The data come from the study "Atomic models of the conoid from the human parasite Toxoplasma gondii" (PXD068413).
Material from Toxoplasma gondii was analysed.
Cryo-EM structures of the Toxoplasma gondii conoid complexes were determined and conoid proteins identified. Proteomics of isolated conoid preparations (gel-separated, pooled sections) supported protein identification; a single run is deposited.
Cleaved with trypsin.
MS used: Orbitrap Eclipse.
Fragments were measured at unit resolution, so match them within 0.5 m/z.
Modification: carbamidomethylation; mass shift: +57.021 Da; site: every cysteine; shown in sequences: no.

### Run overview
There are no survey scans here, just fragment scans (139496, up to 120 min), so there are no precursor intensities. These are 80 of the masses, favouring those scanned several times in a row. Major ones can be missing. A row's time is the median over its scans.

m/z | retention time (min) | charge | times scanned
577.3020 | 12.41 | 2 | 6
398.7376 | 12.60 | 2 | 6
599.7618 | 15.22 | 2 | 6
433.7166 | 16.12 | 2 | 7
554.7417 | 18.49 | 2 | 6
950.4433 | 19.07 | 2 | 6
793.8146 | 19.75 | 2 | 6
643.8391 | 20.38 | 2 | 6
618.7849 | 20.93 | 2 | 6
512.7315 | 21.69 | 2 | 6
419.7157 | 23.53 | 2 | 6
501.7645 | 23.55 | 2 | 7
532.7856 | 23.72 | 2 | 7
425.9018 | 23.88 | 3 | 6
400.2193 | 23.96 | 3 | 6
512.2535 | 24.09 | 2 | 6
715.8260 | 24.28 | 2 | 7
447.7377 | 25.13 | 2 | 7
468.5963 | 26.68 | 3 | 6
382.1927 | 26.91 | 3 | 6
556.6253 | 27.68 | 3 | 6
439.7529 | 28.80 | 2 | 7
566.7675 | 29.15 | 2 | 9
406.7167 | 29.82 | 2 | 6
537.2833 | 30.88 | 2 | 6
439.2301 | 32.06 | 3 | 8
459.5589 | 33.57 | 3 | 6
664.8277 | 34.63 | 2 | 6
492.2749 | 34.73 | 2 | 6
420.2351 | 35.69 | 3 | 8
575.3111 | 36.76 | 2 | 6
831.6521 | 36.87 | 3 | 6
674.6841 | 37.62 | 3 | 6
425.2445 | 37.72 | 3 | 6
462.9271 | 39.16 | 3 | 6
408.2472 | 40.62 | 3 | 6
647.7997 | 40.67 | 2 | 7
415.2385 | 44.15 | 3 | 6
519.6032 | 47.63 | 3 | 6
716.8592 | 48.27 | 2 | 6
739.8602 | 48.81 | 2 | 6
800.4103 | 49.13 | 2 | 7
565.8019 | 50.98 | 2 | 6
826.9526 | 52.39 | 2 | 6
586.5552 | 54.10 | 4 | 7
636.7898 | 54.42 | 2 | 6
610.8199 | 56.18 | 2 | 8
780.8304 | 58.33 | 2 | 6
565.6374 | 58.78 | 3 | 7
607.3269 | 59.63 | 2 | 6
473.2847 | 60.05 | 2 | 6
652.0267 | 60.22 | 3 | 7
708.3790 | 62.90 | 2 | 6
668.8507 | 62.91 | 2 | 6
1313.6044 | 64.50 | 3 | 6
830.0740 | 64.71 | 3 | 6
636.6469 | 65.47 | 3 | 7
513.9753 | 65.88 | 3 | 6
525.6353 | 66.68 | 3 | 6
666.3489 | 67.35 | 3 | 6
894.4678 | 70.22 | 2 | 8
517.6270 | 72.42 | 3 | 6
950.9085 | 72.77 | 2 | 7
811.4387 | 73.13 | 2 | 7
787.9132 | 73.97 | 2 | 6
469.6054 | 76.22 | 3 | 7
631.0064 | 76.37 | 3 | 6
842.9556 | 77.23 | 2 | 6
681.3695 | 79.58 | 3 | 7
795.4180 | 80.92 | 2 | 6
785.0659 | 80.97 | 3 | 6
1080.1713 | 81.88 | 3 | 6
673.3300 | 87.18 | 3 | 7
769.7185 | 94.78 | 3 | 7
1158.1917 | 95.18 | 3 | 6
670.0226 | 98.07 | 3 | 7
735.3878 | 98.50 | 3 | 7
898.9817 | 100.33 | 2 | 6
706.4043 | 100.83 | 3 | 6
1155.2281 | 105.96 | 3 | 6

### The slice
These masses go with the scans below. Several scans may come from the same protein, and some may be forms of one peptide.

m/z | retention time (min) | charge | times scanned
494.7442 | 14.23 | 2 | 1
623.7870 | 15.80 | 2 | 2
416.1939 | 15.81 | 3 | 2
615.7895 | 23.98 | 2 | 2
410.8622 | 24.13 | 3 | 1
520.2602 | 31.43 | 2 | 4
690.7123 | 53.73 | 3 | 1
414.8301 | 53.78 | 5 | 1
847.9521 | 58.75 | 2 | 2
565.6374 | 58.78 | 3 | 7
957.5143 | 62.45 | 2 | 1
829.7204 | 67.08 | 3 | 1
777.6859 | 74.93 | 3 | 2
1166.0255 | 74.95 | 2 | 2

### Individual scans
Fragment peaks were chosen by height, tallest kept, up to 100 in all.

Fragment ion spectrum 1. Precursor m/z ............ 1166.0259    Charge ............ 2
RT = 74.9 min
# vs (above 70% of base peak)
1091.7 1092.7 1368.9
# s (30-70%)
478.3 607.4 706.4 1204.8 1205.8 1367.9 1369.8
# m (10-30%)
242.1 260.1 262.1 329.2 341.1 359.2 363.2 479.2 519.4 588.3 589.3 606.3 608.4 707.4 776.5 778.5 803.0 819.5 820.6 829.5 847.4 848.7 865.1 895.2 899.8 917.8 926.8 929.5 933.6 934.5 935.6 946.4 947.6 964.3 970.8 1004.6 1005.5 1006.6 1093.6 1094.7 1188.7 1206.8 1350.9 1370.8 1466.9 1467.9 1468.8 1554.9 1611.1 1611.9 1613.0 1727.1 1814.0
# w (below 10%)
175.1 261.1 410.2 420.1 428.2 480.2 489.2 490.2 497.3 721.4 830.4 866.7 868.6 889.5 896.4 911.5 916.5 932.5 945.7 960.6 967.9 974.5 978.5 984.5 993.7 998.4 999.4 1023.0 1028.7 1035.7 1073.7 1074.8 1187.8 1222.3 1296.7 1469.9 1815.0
Proposed peptide: DGSVCSDGSVYLSANLVESESR (prob. 99%)
Ion assignments: [(260.1, "b3"), (262.1, "y2"), (359.2, "b4"), (478.3, "y4"), (519.4, "b5"), (588.3, "b6-H2O"), (606.3, "b6"), (607.4, "y5"), (608.4, "y5 isotope"), (706.4, "y6"), (707.4, "y6 isotope"), (721.4, "b7"), (778.5, "b8"), (819.5, "y7"), (847.4, "b9-H2O"), (916.5, "y8-NH3"), (933.6, "y8"), (946.4, "b10-H2O"), (1004.6, "y9"), (1091.7, "y10"), (1187.8, "y11-NH3"), (1204.8, "y11"), (1367.9, "y12"), (1466.9, "y13"), (1611.1, "y15")]

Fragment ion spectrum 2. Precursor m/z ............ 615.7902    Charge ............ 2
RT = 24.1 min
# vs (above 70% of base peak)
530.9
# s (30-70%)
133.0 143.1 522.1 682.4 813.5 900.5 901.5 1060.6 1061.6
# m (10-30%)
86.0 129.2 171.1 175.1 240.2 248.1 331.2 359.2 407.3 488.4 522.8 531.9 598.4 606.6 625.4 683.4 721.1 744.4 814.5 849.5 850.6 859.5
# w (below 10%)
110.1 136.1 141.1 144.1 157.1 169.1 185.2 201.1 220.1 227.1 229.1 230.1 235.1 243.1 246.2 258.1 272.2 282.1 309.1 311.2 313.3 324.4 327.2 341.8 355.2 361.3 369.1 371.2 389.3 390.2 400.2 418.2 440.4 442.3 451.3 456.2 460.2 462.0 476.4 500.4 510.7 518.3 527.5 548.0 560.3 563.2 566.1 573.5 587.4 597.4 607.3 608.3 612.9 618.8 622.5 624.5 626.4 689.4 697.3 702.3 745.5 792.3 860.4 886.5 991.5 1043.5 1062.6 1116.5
Proposed peptide: GICSMGHELAR (prob. 99%)
Ion assignments: [(86.0, "imm. L/I"), (110.1, "imm. H"), (143.1, "a2"), (157.1, "y1-H2O"), (171.1, "b2"), (175.1, "y1"), (229.1, "y2-NH3"), (246.2, "y2"), (331.2, "b3"), (341.8, "y6++"), (359.2, "y3"), (400.2, "b4-H2O"), (407.3, "y7++"), (418.2, "b4"), (488.4, "y4"), (530.9, "y9++"), (587.4, "y10++"), (625.4, "y5"), (626.4, "y5 isotope"), (682.4, "y6"), (683.4, "y6 isotope"), (813.5, "y7"), (814.5, "y7 isotope"), (900.5, "y8"), (901.5, "y8 isotope"), (1043.5, "y9-NH3"), (1060.6, "y9"), (1061.6, "y9 isotope")]

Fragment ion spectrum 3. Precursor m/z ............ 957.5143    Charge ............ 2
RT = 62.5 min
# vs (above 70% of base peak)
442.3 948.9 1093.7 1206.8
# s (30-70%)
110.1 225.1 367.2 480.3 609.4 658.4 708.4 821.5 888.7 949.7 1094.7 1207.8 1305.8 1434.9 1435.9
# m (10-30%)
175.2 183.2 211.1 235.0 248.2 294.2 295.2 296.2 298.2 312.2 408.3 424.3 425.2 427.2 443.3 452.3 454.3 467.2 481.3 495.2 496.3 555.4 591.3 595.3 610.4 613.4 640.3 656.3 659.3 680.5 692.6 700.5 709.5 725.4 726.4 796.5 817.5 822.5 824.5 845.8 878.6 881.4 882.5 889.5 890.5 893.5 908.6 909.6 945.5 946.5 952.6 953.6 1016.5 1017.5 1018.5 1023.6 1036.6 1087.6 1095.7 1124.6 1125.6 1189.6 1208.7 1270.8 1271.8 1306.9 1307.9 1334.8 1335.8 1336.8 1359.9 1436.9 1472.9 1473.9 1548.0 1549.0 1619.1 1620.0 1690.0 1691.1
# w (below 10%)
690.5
Proposed peptide: HSAALEVLGQSEHLPGLR (prob. 99%)
Ion assignments: [(175.2, "y1"), (225.1, "b2"), (296.2, "b3"), (367.2, "b4"), (442.3, "y4"), (443.3, "y4 isotope"), (452.3, "a5"), (480.3, "b5"), (481.3, "b5 isotope"), (555.4, "y5"), (591.3, "b6-H2O"), (609.4, "b6"), (610.4, "b6 isotope"), (680.5, "a7"), (690.5, "b7-H2O"), (692.6, "y6"), (708.4, "b7"), (709.5, "b7 isotope"), (821.5, "y7 or b8"), (845.8, "y16++"), (878.6, "b9"), (908.6, "y8"), (909.6, "y8 isotope"), (948.9, "prec-H2O++"), (1036.6, "y9"), (1093.7, "y10"), (1094.7, "y10 isotope"), (1206.8, "y11"), (1207.8, "y11 isotope"), (1305.8, "y12"), (1306.9, "y12 isotope"), (1359.9, "b13"), (1434.9, "y13"), (1435.9, "y13 isotope"), (1472.9, "b14"), (1473.9, "b14 isotope"), (1548.0, "y14"), (1619.1, "y15"), (1620.0, "y15 isotope"), (1690.0, "y16"), (1691.1, "y16 isotope")]

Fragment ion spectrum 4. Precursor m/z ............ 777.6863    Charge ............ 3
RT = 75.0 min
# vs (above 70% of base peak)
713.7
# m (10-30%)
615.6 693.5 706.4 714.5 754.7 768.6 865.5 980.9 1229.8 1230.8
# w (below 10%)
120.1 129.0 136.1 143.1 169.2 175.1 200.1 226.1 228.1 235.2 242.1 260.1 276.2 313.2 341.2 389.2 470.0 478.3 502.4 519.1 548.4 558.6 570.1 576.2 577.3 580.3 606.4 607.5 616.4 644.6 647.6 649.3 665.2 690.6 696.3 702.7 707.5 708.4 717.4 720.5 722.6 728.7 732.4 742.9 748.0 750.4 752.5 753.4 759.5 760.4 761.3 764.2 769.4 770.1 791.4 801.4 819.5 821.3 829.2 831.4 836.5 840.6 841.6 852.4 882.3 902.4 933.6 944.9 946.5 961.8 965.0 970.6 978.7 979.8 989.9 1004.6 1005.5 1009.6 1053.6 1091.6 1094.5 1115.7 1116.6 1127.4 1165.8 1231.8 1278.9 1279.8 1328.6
The same neutral mass as scan 1, in a different charge state and at about the same time. Recurring here: that scan's b6, y4, y5, y6, y7, y8, y9 and y10.
Proposed peptide: DGSVCSDGSVYLSANLVESESR (prob. 99%)
Ion assignments: [(136.1, "imm. Y"), (175.1, "y1"), (260.1, "b3"), (478.3, "y4"), (606.4, "b6"), (607.5, "y5"), (706.4, "y6"), (707.5, "y6 isotope"), (760.4, "b8-H2O"), (768.6, "y14-H2O++"), (819.5, "y7"), (865.5, "b9"), (933.6, "y8"), (1004.6, "y9"), (1091.6, "y10")]

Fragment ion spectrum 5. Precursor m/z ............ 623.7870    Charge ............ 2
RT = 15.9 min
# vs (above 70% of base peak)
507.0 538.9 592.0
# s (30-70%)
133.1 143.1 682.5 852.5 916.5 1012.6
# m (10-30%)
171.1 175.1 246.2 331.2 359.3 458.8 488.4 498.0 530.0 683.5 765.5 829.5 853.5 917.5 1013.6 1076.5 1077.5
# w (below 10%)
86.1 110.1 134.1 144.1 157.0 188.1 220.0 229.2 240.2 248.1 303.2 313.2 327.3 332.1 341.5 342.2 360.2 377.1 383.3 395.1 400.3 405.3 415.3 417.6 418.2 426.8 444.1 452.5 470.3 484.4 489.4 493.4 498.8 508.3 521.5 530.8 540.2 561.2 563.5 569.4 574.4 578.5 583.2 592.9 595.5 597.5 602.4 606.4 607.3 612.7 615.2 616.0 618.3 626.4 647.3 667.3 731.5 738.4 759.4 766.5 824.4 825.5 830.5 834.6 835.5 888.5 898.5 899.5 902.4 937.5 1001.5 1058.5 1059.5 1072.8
Against scan 2, this peptide measures about 15.99 Da heavier. The peaks in common include scan 2's b2, b3, b4, y1, y2, y3, y4 and y6. Shifted by that mass, divided by the ion's charge: that scan's y7 to 829.5, y8 to 916.5, y9 to 1076.5, y9++ to 538.9, y10++ to 595.5.
Proposed peptide: GICSM(+15.99)GHELAR (prob. 99%)
Ion assignments: [(86.1, "imm. L/I"), (110.1, "imm. H"), (143.1, "a2"), (171.1, "b2"), (175.1, "y1"), (246.2, "y2"), (303.2, "a3"), (331.2, "b3"), (359.3, "y3"), (360.2, "y3 isotope"), (418.2, "b4"), (458.8, "y8++"), (470.3, "y4-H2O"), (488.4, "y4"), (489.4, "y4 isotope"), (538.9, "y9++"), (595.5, "y10++"), (682.5, "y6"), (683.5, "y6 isotope"), (759.4, "b7"), (829.5, "y7"), (830.5, "y7 isotope"), (888.5, "b8"), (898.5, "y8-H2O"), (916.5, "y8"), (917.5, "y8 isotope"), (1001.5, "b9"), (1058.5, "y9-H2O"), (1076.5, "y9"), (1077.5, "y9 isotope")]

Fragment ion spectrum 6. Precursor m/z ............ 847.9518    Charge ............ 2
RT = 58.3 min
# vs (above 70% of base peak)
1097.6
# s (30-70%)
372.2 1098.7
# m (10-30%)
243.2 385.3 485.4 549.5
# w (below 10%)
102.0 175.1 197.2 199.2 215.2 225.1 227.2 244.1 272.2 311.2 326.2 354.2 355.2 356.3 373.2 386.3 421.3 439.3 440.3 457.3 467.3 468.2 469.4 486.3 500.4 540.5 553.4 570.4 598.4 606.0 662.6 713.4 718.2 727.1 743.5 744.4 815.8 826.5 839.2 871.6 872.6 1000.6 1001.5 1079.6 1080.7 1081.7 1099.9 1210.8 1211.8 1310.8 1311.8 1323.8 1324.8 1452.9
Proposed peptide: ELELIPEKNEDLPR (prob. 99%)
Ion assignments: [(175.1, "y1"), (215.2, "a2"), (225.1, "b2-H2O"), (243.2, "b2"), (272.2, "y2"), (354.2, "b3-H2O"), (372.2, "b3"), (373.2, "b3 isotope"), (385.3, "y3"), (386.3, "y3 isotope"), (457.3, "a4"), (467.3, "b4-H2O"), (468.2, "b4-H2O isotope"), (485.4, "b4"), (486.3, "b4 isotope"), (500.4, "y4"), (549.5, "y9++"), (570.4, "a5"), (598.4, "b5"), (606.0, "y10++"), (727.1, "y12++"), (743.5, "y6"), (744.4, "y6 isotope"), (839.2, "prec-H2O++"), (871.6, "y7"), (872.6, "y7 isotope"), (1000.6, "y8"), (1001.5, "y8 isotope"), (1079.6, "y9-H2O"), (1080.7, "y9-NH3"), (1081.7, "y9-NH3 isotope"), (1097.6, "y9"), (1098.7, "y9 isotope"), (1210.8, "y10"), (1211.8, "y10 isotope"), (1323.8, "y11"), (1324.8, "y11 isotope")]

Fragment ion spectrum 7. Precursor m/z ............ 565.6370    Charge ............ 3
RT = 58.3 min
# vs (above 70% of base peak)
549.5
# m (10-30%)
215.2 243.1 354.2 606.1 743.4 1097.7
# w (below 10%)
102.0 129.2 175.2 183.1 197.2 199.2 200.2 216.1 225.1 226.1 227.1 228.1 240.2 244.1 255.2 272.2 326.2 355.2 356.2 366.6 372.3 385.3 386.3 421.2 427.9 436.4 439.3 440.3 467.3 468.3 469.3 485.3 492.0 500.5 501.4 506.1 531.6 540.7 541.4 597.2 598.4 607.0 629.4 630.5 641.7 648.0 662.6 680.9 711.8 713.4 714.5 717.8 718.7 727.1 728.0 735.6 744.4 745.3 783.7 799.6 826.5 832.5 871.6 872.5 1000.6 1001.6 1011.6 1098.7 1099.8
The same neutral mass as scan 6, at another charge and at about the same time. The peaks in common include scan 6's y3, y6, y7, y8, y9, y9++, y10++ and y12++.
Proposed peptide: ELELIPEKNEDLPR (prob. 99%)
Ion assignments: [(102.0, "a1"), (175.2, "y1"), (215.2, "a2"), (225.1, "b2-H2O"), (243.1, "b2"), (272.2, "y2"), (354.2, "b3-H2O"), (372.3, "b3"), (385.3, "y3"), (386.3, "y3 isotope"), (436.4, "y7++"), (467.3, "b4-H2O"), (468.3, "b4-H2O isotope"), (485.3, "b4"), (492.0, "y8-H2O++"), (549.5, "y9++"), (606.1, "y10++"), (629.4, "y5"), (630.5, "y5 isotope"), (662.6, "y11++"), (727.1, "y12++"), (743.4, "y6"), (744.4, "y6 isotope"), (871.6, "y7"), (872.5, "y7 isotope"), (1000.6, "y8"), (1001.6, "y8 isotope"), (1097.7, "y9"), (1098.7, "y9 isotope")]

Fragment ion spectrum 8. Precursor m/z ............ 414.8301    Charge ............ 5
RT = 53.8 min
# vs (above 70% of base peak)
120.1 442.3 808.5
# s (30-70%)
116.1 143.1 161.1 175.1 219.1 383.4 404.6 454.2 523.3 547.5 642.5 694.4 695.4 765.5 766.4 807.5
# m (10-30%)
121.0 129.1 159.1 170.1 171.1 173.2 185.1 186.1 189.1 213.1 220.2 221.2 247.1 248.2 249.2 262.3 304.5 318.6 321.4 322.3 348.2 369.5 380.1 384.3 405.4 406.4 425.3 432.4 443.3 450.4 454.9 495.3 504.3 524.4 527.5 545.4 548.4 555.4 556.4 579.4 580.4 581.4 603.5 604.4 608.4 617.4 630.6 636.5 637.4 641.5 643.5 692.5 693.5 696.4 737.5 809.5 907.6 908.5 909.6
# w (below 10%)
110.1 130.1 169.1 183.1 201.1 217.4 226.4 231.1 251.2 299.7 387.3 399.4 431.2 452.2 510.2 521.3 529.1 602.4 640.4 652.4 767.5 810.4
Relative to scan 3, this peptide measures about 156.10 Da heavier. Recurring here: that scan's y1, y4, y5, y6 and y8. Moved by the same mass: scan 3's b3 to 452.2 (b4 here), b4 to 523.3 (b5 here), b5 to 636.5 (b6 here), b6 to 765.5 (b7 here).
Proposed peptide: RHSAALEVLGQSEHLPGLR (prob. 99%)
Ion assignments: [(110.1, "imm. H"), (175.1, "y1"), (383.4, "b7++"), (425.3, "y4-NH3"), (442.3, "y4"), (443.3, "y4 isotope"), (452.2, "b4"), (523.3, "b5"), (524.4, "b5 isotope"), (547.5, "y10++"), (555.4, "y5"), (636.5, "b6"), (637.4, "b6 isotope"), (692.5, "y6"), (765.5, "b7"), (766.4, "b7 isotope"), (908.5, "y8"), (909.6, "y8 isotope")]

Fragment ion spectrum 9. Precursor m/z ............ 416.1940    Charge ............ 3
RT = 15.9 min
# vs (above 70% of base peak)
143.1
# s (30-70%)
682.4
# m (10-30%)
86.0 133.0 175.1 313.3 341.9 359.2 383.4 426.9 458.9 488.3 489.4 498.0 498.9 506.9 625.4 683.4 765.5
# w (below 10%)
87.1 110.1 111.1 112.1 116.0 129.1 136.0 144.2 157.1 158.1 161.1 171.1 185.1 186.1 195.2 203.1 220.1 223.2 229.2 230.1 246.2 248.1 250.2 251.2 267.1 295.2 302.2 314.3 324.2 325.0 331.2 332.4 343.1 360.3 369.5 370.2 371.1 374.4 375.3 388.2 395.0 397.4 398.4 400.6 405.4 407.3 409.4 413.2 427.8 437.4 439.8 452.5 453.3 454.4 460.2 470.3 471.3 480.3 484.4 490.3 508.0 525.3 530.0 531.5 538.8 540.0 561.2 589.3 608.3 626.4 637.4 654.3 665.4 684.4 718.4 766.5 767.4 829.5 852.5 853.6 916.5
Same neutral mass as scan 5, in a different charge state and at about the same time. Recurring here: that scan's y2, y3, y4, y6, y7, y8, y8++ and y9++.
Proposed peptide: GICSM(+15.99)GHELAR (prob. 99%)
Ion assignments: [(86.0, "imm. L/I"), (110.1, "imm. H"), (143.1, "a2"), (157.1, "y1-H2O"), (171.1, "b2"), (175.1, "y1"), (229.2, "y2-NH3"), (246.2, "y2"), (313.3, "y5++"), (331.2, "b3"), (341.9, "y6++"), (359.2, "y3"), (360.3, "y3 isotope"), (458.9, "y8++"), (470.3, "y4-H2O"), (471.3, "y4-NH3"), (488.3, "y4"), (538.8, "y9++"), (625.4, "y5"), (626.4, "y5 isotope"), (682.4, "y6"), (683.4, "y6 isotope"), (829.5, "y7"), (916.5, "y8")]

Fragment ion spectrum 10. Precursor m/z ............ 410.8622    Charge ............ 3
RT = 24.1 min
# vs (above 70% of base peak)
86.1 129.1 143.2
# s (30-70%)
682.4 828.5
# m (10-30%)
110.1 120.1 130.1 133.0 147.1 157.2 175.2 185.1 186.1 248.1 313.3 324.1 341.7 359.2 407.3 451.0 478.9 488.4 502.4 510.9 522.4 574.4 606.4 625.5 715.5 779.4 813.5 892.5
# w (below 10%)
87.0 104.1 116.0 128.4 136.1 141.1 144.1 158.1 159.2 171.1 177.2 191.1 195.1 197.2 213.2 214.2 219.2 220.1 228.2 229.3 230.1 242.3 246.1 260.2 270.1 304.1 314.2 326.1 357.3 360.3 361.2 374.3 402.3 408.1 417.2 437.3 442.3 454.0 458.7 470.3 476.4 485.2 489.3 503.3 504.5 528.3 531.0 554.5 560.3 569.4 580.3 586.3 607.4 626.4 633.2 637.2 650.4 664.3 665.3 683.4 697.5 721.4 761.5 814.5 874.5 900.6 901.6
The same neutral mass as scan 2, in a different charge state and at about the same time. Shared peaks include scan 2's y3, y4, y5, y6, y6++, y7, y7++ and y8.
Proposed peptide: GICSMGHELAR (prob. 99%)
Ion assignments: [(86.1, "imm. L/I"), (104.1, "imm. M"), (110.1, "imm. H"), (143.2, "a2"), (157.2, "y1-H2O"), (171.1, "b2"), (175.2, "y1"), (228.2, "y2-H2O or y6+++"), (313.3, "y5++ or b3-H2O"), (341.7, "y6++"), (359.2, "y3"), (360.3, "y3 isotope"), (407.3, "y7++"), (451.0, "y8++"), (488.4, "y4"), (489.3, "y4 isotope"), (606.4, "b6"), (625.5, "y5"), (626.4, "y5 isotope"), (682.4, "y6"), (683.4, "y6 isotope"), (813.5, "y7"), (814.5, "y7 isotope"), (900.6, "y8"), (901.6, "y8 isotope")]

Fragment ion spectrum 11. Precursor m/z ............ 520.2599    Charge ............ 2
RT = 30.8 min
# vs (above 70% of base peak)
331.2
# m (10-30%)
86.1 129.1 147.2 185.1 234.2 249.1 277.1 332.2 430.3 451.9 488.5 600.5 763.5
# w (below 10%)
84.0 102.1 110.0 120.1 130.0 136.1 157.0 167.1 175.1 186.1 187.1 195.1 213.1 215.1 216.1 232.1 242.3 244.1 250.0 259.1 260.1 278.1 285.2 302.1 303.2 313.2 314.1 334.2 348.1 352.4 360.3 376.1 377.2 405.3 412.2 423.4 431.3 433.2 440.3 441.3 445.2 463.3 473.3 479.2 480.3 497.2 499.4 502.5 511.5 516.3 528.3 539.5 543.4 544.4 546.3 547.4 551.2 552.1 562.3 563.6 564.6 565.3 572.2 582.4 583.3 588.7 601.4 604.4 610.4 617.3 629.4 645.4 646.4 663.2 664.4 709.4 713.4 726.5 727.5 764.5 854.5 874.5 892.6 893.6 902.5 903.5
Proposed peptide: M(+15.99)EYGLVPSK (prob. 99%)
Ion assignments: [(86.1, "imm. L/I"), (120.1, "a1"), (129.1, "y1-H2O"), (136.1, "imm. Y"), (147.2, "y1"), (234.2, "y2"), (249.1, "a2"), (259.1, "b2-H2O"), (277.1, "b2"), (313.2, "y3-H2O"), (331.2, "y3"), (412.2, "a3"), (430.3, "y4"), (431.3, "y4 isotope"), (440.3, "b3"), (441.3, "b3 isotope"), (479.2, "b4-H2O"), (497.2, "b4"), (543.4, "y5"), (582.4, "y6-H2O"), (583.3, "y6-H2O isotope"), (600.5, "y6"), (601.4, "y6 isotope"), (610.4, "b5"), (709.4, "b6"), (763.5, "y7"), (764.5, "y7 isotope"), (892.6, "y8")]

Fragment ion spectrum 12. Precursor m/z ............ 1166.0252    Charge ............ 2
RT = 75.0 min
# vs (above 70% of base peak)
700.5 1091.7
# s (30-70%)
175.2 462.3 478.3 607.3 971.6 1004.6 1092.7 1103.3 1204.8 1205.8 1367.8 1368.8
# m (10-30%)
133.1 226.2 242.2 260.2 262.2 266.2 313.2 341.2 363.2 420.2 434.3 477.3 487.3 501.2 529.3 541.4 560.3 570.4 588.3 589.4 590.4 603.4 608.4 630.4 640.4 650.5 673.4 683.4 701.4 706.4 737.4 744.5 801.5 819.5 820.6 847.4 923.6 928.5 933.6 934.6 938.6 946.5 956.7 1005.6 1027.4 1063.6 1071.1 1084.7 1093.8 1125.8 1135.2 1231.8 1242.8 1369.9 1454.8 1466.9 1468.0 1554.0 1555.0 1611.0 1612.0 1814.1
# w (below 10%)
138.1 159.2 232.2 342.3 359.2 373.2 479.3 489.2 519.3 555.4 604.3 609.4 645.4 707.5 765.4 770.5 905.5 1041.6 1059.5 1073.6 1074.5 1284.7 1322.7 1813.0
The same neutral mass as scan 4, in a different charge state and at about the same time. Recurring here: scan 4's y1, y4, y5, y6, y7, y8, y9 and y10.
Proposed peptide: DGSVCSDGSVYLSANLVESESR (prob. 99%)
Ion assignments: [(175.2, "y1"), (232.2, "a3"), (242.2, "b3-H2O"), (260.2, "b3"), (262.2, "y2"), (341.2, "b4-H2O"), (359.2, "b4"), (373.2, "y3-H2O"), (478.3, "y4"), (479.3, "y4 isotope"), (501.2, "b5-H2O"), (519.3, "b5"), (588.3, "b6-H2O"), (607.3, "y5"), (608.4, "y5 isotope"), (706.4, "y6"), (707.5, "y6 isotope"), (801.5, "y7-H2O"), (819.5, "y7"), (847.4, "b9-H2O"), (933.6, "y8"), (934.6, "y8 isotope"), (946.5, "b10-H2O"), (1004.6, "y9"), (1005.6, "y9 isotope"), (1091.7, "y10"), (1092.7, "y10 isotope"), (1204.8, "y11"), (1205.8, "y11 isotope"), (1367.8, "y12"), (1368.8, "y12 isotope"), (1466.9, "y13"), (1468.0, "y13 isotope"), (1554.0, "y14"), (1555.0, "y14 isotope"), (1611.0, "y15"), (1612.0, "y15 isotope"), (1813.0, "y17"), (1814.1, "y17 isotope")]

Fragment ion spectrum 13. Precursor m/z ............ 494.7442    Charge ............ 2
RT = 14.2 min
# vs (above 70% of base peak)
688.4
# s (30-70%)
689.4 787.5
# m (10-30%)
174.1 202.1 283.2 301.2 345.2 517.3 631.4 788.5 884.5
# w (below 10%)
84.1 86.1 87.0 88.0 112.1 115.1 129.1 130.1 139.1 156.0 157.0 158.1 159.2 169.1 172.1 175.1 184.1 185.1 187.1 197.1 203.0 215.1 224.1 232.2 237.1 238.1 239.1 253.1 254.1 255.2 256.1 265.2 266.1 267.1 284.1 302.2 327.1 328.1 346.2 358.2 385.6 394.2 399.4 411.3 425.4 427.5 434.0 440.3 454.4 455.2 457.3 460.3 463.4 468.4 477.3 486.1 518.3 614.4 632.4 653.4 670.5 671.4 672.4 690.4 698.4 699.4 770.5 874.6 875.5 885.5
Proposed peptide: NSVGNGDLGR (prob. 99%)
Ion assignments: [(87.0, "a1"), (174.1, "a2"), (184.1, "b2-H2O"), (202.1, "b2"), (232.2, "y2"), (283.2, "b3-H2O"), (301.2, "b3"), (345.2, "y3"), (460.3, "y4"), (517.3, "y5"), (518.3, "y5 isotope"), (614.4, "y6-NH3"), (631.4, "y6"), (632.4, "y6 isotope"), (671.4, "y7-NH3"), (672.4, "y7-NH3 isotope"), (688.4, "y7"), (689.4, "y7 isotope"), (770.5, "y8-NH3"), (787.5, "y8"), (788.5, "y8 isotope"), (874.6, "y9"), (875.5, "y9 isotope")]

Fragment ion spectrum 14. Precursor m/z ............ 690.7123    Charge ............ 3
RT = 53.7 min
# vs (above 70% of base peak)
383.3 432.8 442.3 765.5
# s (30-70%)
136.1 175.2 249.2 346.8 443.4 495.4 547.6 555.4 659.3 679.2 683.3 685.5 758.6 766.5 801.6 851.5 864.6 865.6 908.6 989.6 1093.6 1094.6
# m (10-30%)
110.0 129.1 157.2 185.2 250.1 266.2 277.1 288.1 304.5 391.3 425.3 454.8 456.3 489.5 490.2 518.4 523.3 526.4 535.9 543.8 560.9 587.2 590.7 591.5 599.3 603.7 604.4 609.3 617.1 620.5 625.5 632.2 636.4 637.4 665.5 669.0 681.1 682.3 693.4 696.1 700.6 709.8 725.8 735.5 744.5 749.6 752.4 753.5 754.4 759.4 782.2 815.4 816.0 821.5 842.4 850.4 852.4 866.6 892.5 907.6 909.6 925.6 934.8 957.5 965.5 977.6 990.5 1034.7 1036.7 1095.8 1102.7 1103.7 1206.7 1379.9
Same neutral mass as scan 8, at another charge and at about the same time. Shared peaks include that scan's b6, b7, b7++, y1, y4, y5, y8 and y10++.
Proposed peptide: RHSAALEVLGQSEHLPGLR (prob. 99%)
Ion assignments: [(110.0, "imm. H"), (157.2, "y1-H2O"), (175.2, "y1"), (266.2, "a2"), (383.3, "b7++"), (425.3, "y4-NH3"), (432.8, "b8++"), (442.3, "y4"), (443.4, "y4 isotope"), (489.5, "b9++"), (523.3, "b5"), (547.6, "y10++"), (555.4, "y5"), (625.5, "b12++"), (636.4, "b6"), (681.1, "b13-H2O++"), (749.6, "b14-H2O++"), (758.6, "b14++"), (765.5, "b7"), (766.5, "b7 isotope"), (821.5, "y7"), (864.6, "b8"), (865.6, "b8 isotope"), (908.6, "y8"), (909.6, "y8 isotope"), (957.5, "y18++"), (977.6, "b9"), (1034.7, "b10"), (1036.7, "y9"), (1093.6, "y10"), (1206.7, "y11")]

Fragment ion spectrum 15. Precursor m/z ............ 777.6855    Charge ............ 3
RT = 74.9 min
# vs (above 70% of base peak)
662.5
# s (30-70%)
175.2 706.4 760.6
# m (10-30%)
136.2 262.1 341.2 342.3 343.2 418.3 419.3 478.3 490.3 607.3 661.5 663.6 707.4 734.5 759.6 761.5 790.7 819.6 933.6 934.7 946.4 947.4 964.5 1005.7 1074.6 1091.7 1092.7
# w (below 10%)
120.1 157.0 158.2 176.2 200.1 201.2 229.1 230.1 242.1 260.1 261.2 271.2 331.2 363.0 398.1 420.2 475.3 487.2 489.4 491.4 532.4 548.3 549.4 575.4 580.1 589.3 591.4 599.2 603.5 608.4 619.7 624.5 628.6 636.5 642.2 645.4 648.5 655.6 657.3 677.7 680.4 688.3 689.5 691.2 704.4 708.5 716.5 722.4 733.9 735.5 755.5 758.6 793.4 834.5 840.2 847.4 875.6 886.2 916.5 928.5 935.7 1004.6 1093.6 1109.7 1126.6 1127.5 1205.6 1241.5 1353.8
The same neutral mass as scan 12, in a different charge state and at about the same time. Shared peaks include scan 12's y2, y4, y5, y6, y7, y8, y9 and y10.
Proposed peptide: DGSVCSDGSVYLSANLVESESR (prob. 99%)
Ion assignments: [(136.2, "imm. Y"), (175.2, "y1"), (242.1, "b3-H2O"), (260.1, "b3"), (262.1, "y2"), (341.2, "b4-H2O"), (478.3, "y4"), (589.3, "y5-H2O"), (607.3, "y5"), (608.4, "y5 isotope"), (706.4, "y6"), (707.4, "y6 isotope"), (733.9, "y13++"), (819.6, "y7"), (847.4, "b9-H2O"), (916.5, "y8-NH3"), (933.6, "y8"), (934.7, "y8 isotope"), (946.4, "b10-H2O"), (964.5, "b10"), (1004.6, "y9"), (1074.6, "y10-NH3"), (1091.7, "y10"), (1092.7, "y10 isotope"), (1127.5, "b11")]

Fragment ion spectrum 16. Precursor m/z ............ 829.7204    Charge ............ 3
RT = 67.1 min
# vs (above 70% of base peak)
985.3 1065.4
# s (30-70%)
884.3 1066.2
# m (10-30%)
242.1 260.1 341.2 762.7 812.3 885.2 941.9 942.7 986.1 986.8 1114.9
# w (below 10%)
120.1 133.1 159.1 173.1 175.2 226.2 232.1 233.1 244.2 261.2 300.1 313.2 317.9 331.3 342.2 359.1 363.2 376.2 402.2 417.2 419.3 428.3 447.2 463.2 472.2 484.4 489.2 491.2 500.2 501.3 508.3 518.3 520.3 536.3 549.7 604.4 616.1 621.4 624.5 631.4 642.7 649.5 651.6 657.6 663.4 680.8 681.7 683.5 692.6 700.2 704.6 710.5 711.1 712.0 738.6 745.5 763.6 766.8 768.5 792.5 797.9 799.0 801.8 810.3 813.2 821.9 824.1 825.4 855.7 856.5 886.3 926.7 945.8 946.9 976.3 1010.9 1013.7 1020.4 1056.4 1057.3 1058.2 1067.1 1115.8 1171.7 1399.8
Compared with scan 12, this peptide measures about 156.10 Da heavier. Shared peaks include scan 12's b3, b4 and y1.
Proposed peptide: DGSVCSDGSVYLSANLVESESRR (prob. 99%)
Ion assignments: [(173.1, "b2"), (175.2, "y1"), (232.1, "a3"), (242.1, "b3-H2O"), (260.1, "b3"), (331.3, "y2"), (341.2, "b4-H2O"), (359.1, "b4"), (680.8, "y12++"), (762.7, "y13++"), (812.3, "y14++"), (884.3, "y16++"), (941.9, "y17++"), (985.3, "y18++"), (1065.4, "y19++"), (1114.9, "y20++")]

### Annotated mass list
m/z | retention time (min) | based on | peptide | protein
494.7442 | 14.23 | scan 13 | NSVGNGDLGR | Uncharacterized protein (A0A7J6JX58)
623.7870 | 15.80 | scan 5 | GICSM(+15.99)GHELAR | Uncharacterized protein (A0A7J6JX58)
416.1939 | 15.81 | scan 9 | GICSM(+15.99)GHELAR | Uncharacterized protein (A0A7J6JX58)
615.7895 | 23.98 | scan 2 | GICSMGHELAR | Uncharacterized protein (A0A7J6JX58)
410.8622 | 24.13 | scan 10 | GICSMGHELAR | Uncharacterized protein (A0A7J6JX58)
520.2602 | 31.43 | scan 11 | M(+15.99)EYGLVPSK | Uncharacterized protein (A0A7J6JX58)
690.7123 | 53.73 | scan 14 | RHSAALEVLGQSEHLPGLR | Uncharacterized protein (A0A7J6JX58)
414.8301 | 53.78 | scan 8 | RHSAALEVLGQSEHLPGLR | Uncharacterized protein (A0A7J6JX58)
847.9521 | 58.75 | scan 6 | ELELIPEKNEDLPR | Uncharacterized protein (A0A7J6JX58)
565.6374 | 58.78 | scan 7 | ELELIPEKNEDLPR | Uncharacterized protein (A0A7J6JX58)
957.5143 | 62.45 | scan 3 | HSAALEVLGQSEHLPGLR | Uncharacterized protein (A0A7J6JX58)
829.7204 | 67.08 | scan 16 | DGSVCSDGSVYLSANLVESESRR | Uncharacterized protein (A0A7J6JX58)
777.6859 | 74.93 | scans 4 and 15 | DGSVCSDGSVYLSANLVESESR | Uncharacterized protein (A0A7J6JX58)
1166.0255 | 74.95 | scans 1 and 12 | DGSVCSDGSVYLSANLVESESR | Uncharacterized protein (A0A7J6JX58)

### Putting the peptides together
- Scans 1, 2, 3, 4, 5, 6, 7, 8, 9, 10, 11, 12, 13, 14, 15 and 16: 8 peptides of Uncharacterized protein (TGRH88_050710, A0A7J6JX58). These scans cover residues 4150-4172, 4178-4191, 4245-4263, 4277-4286 and 4295-4314 of its 4497 residues.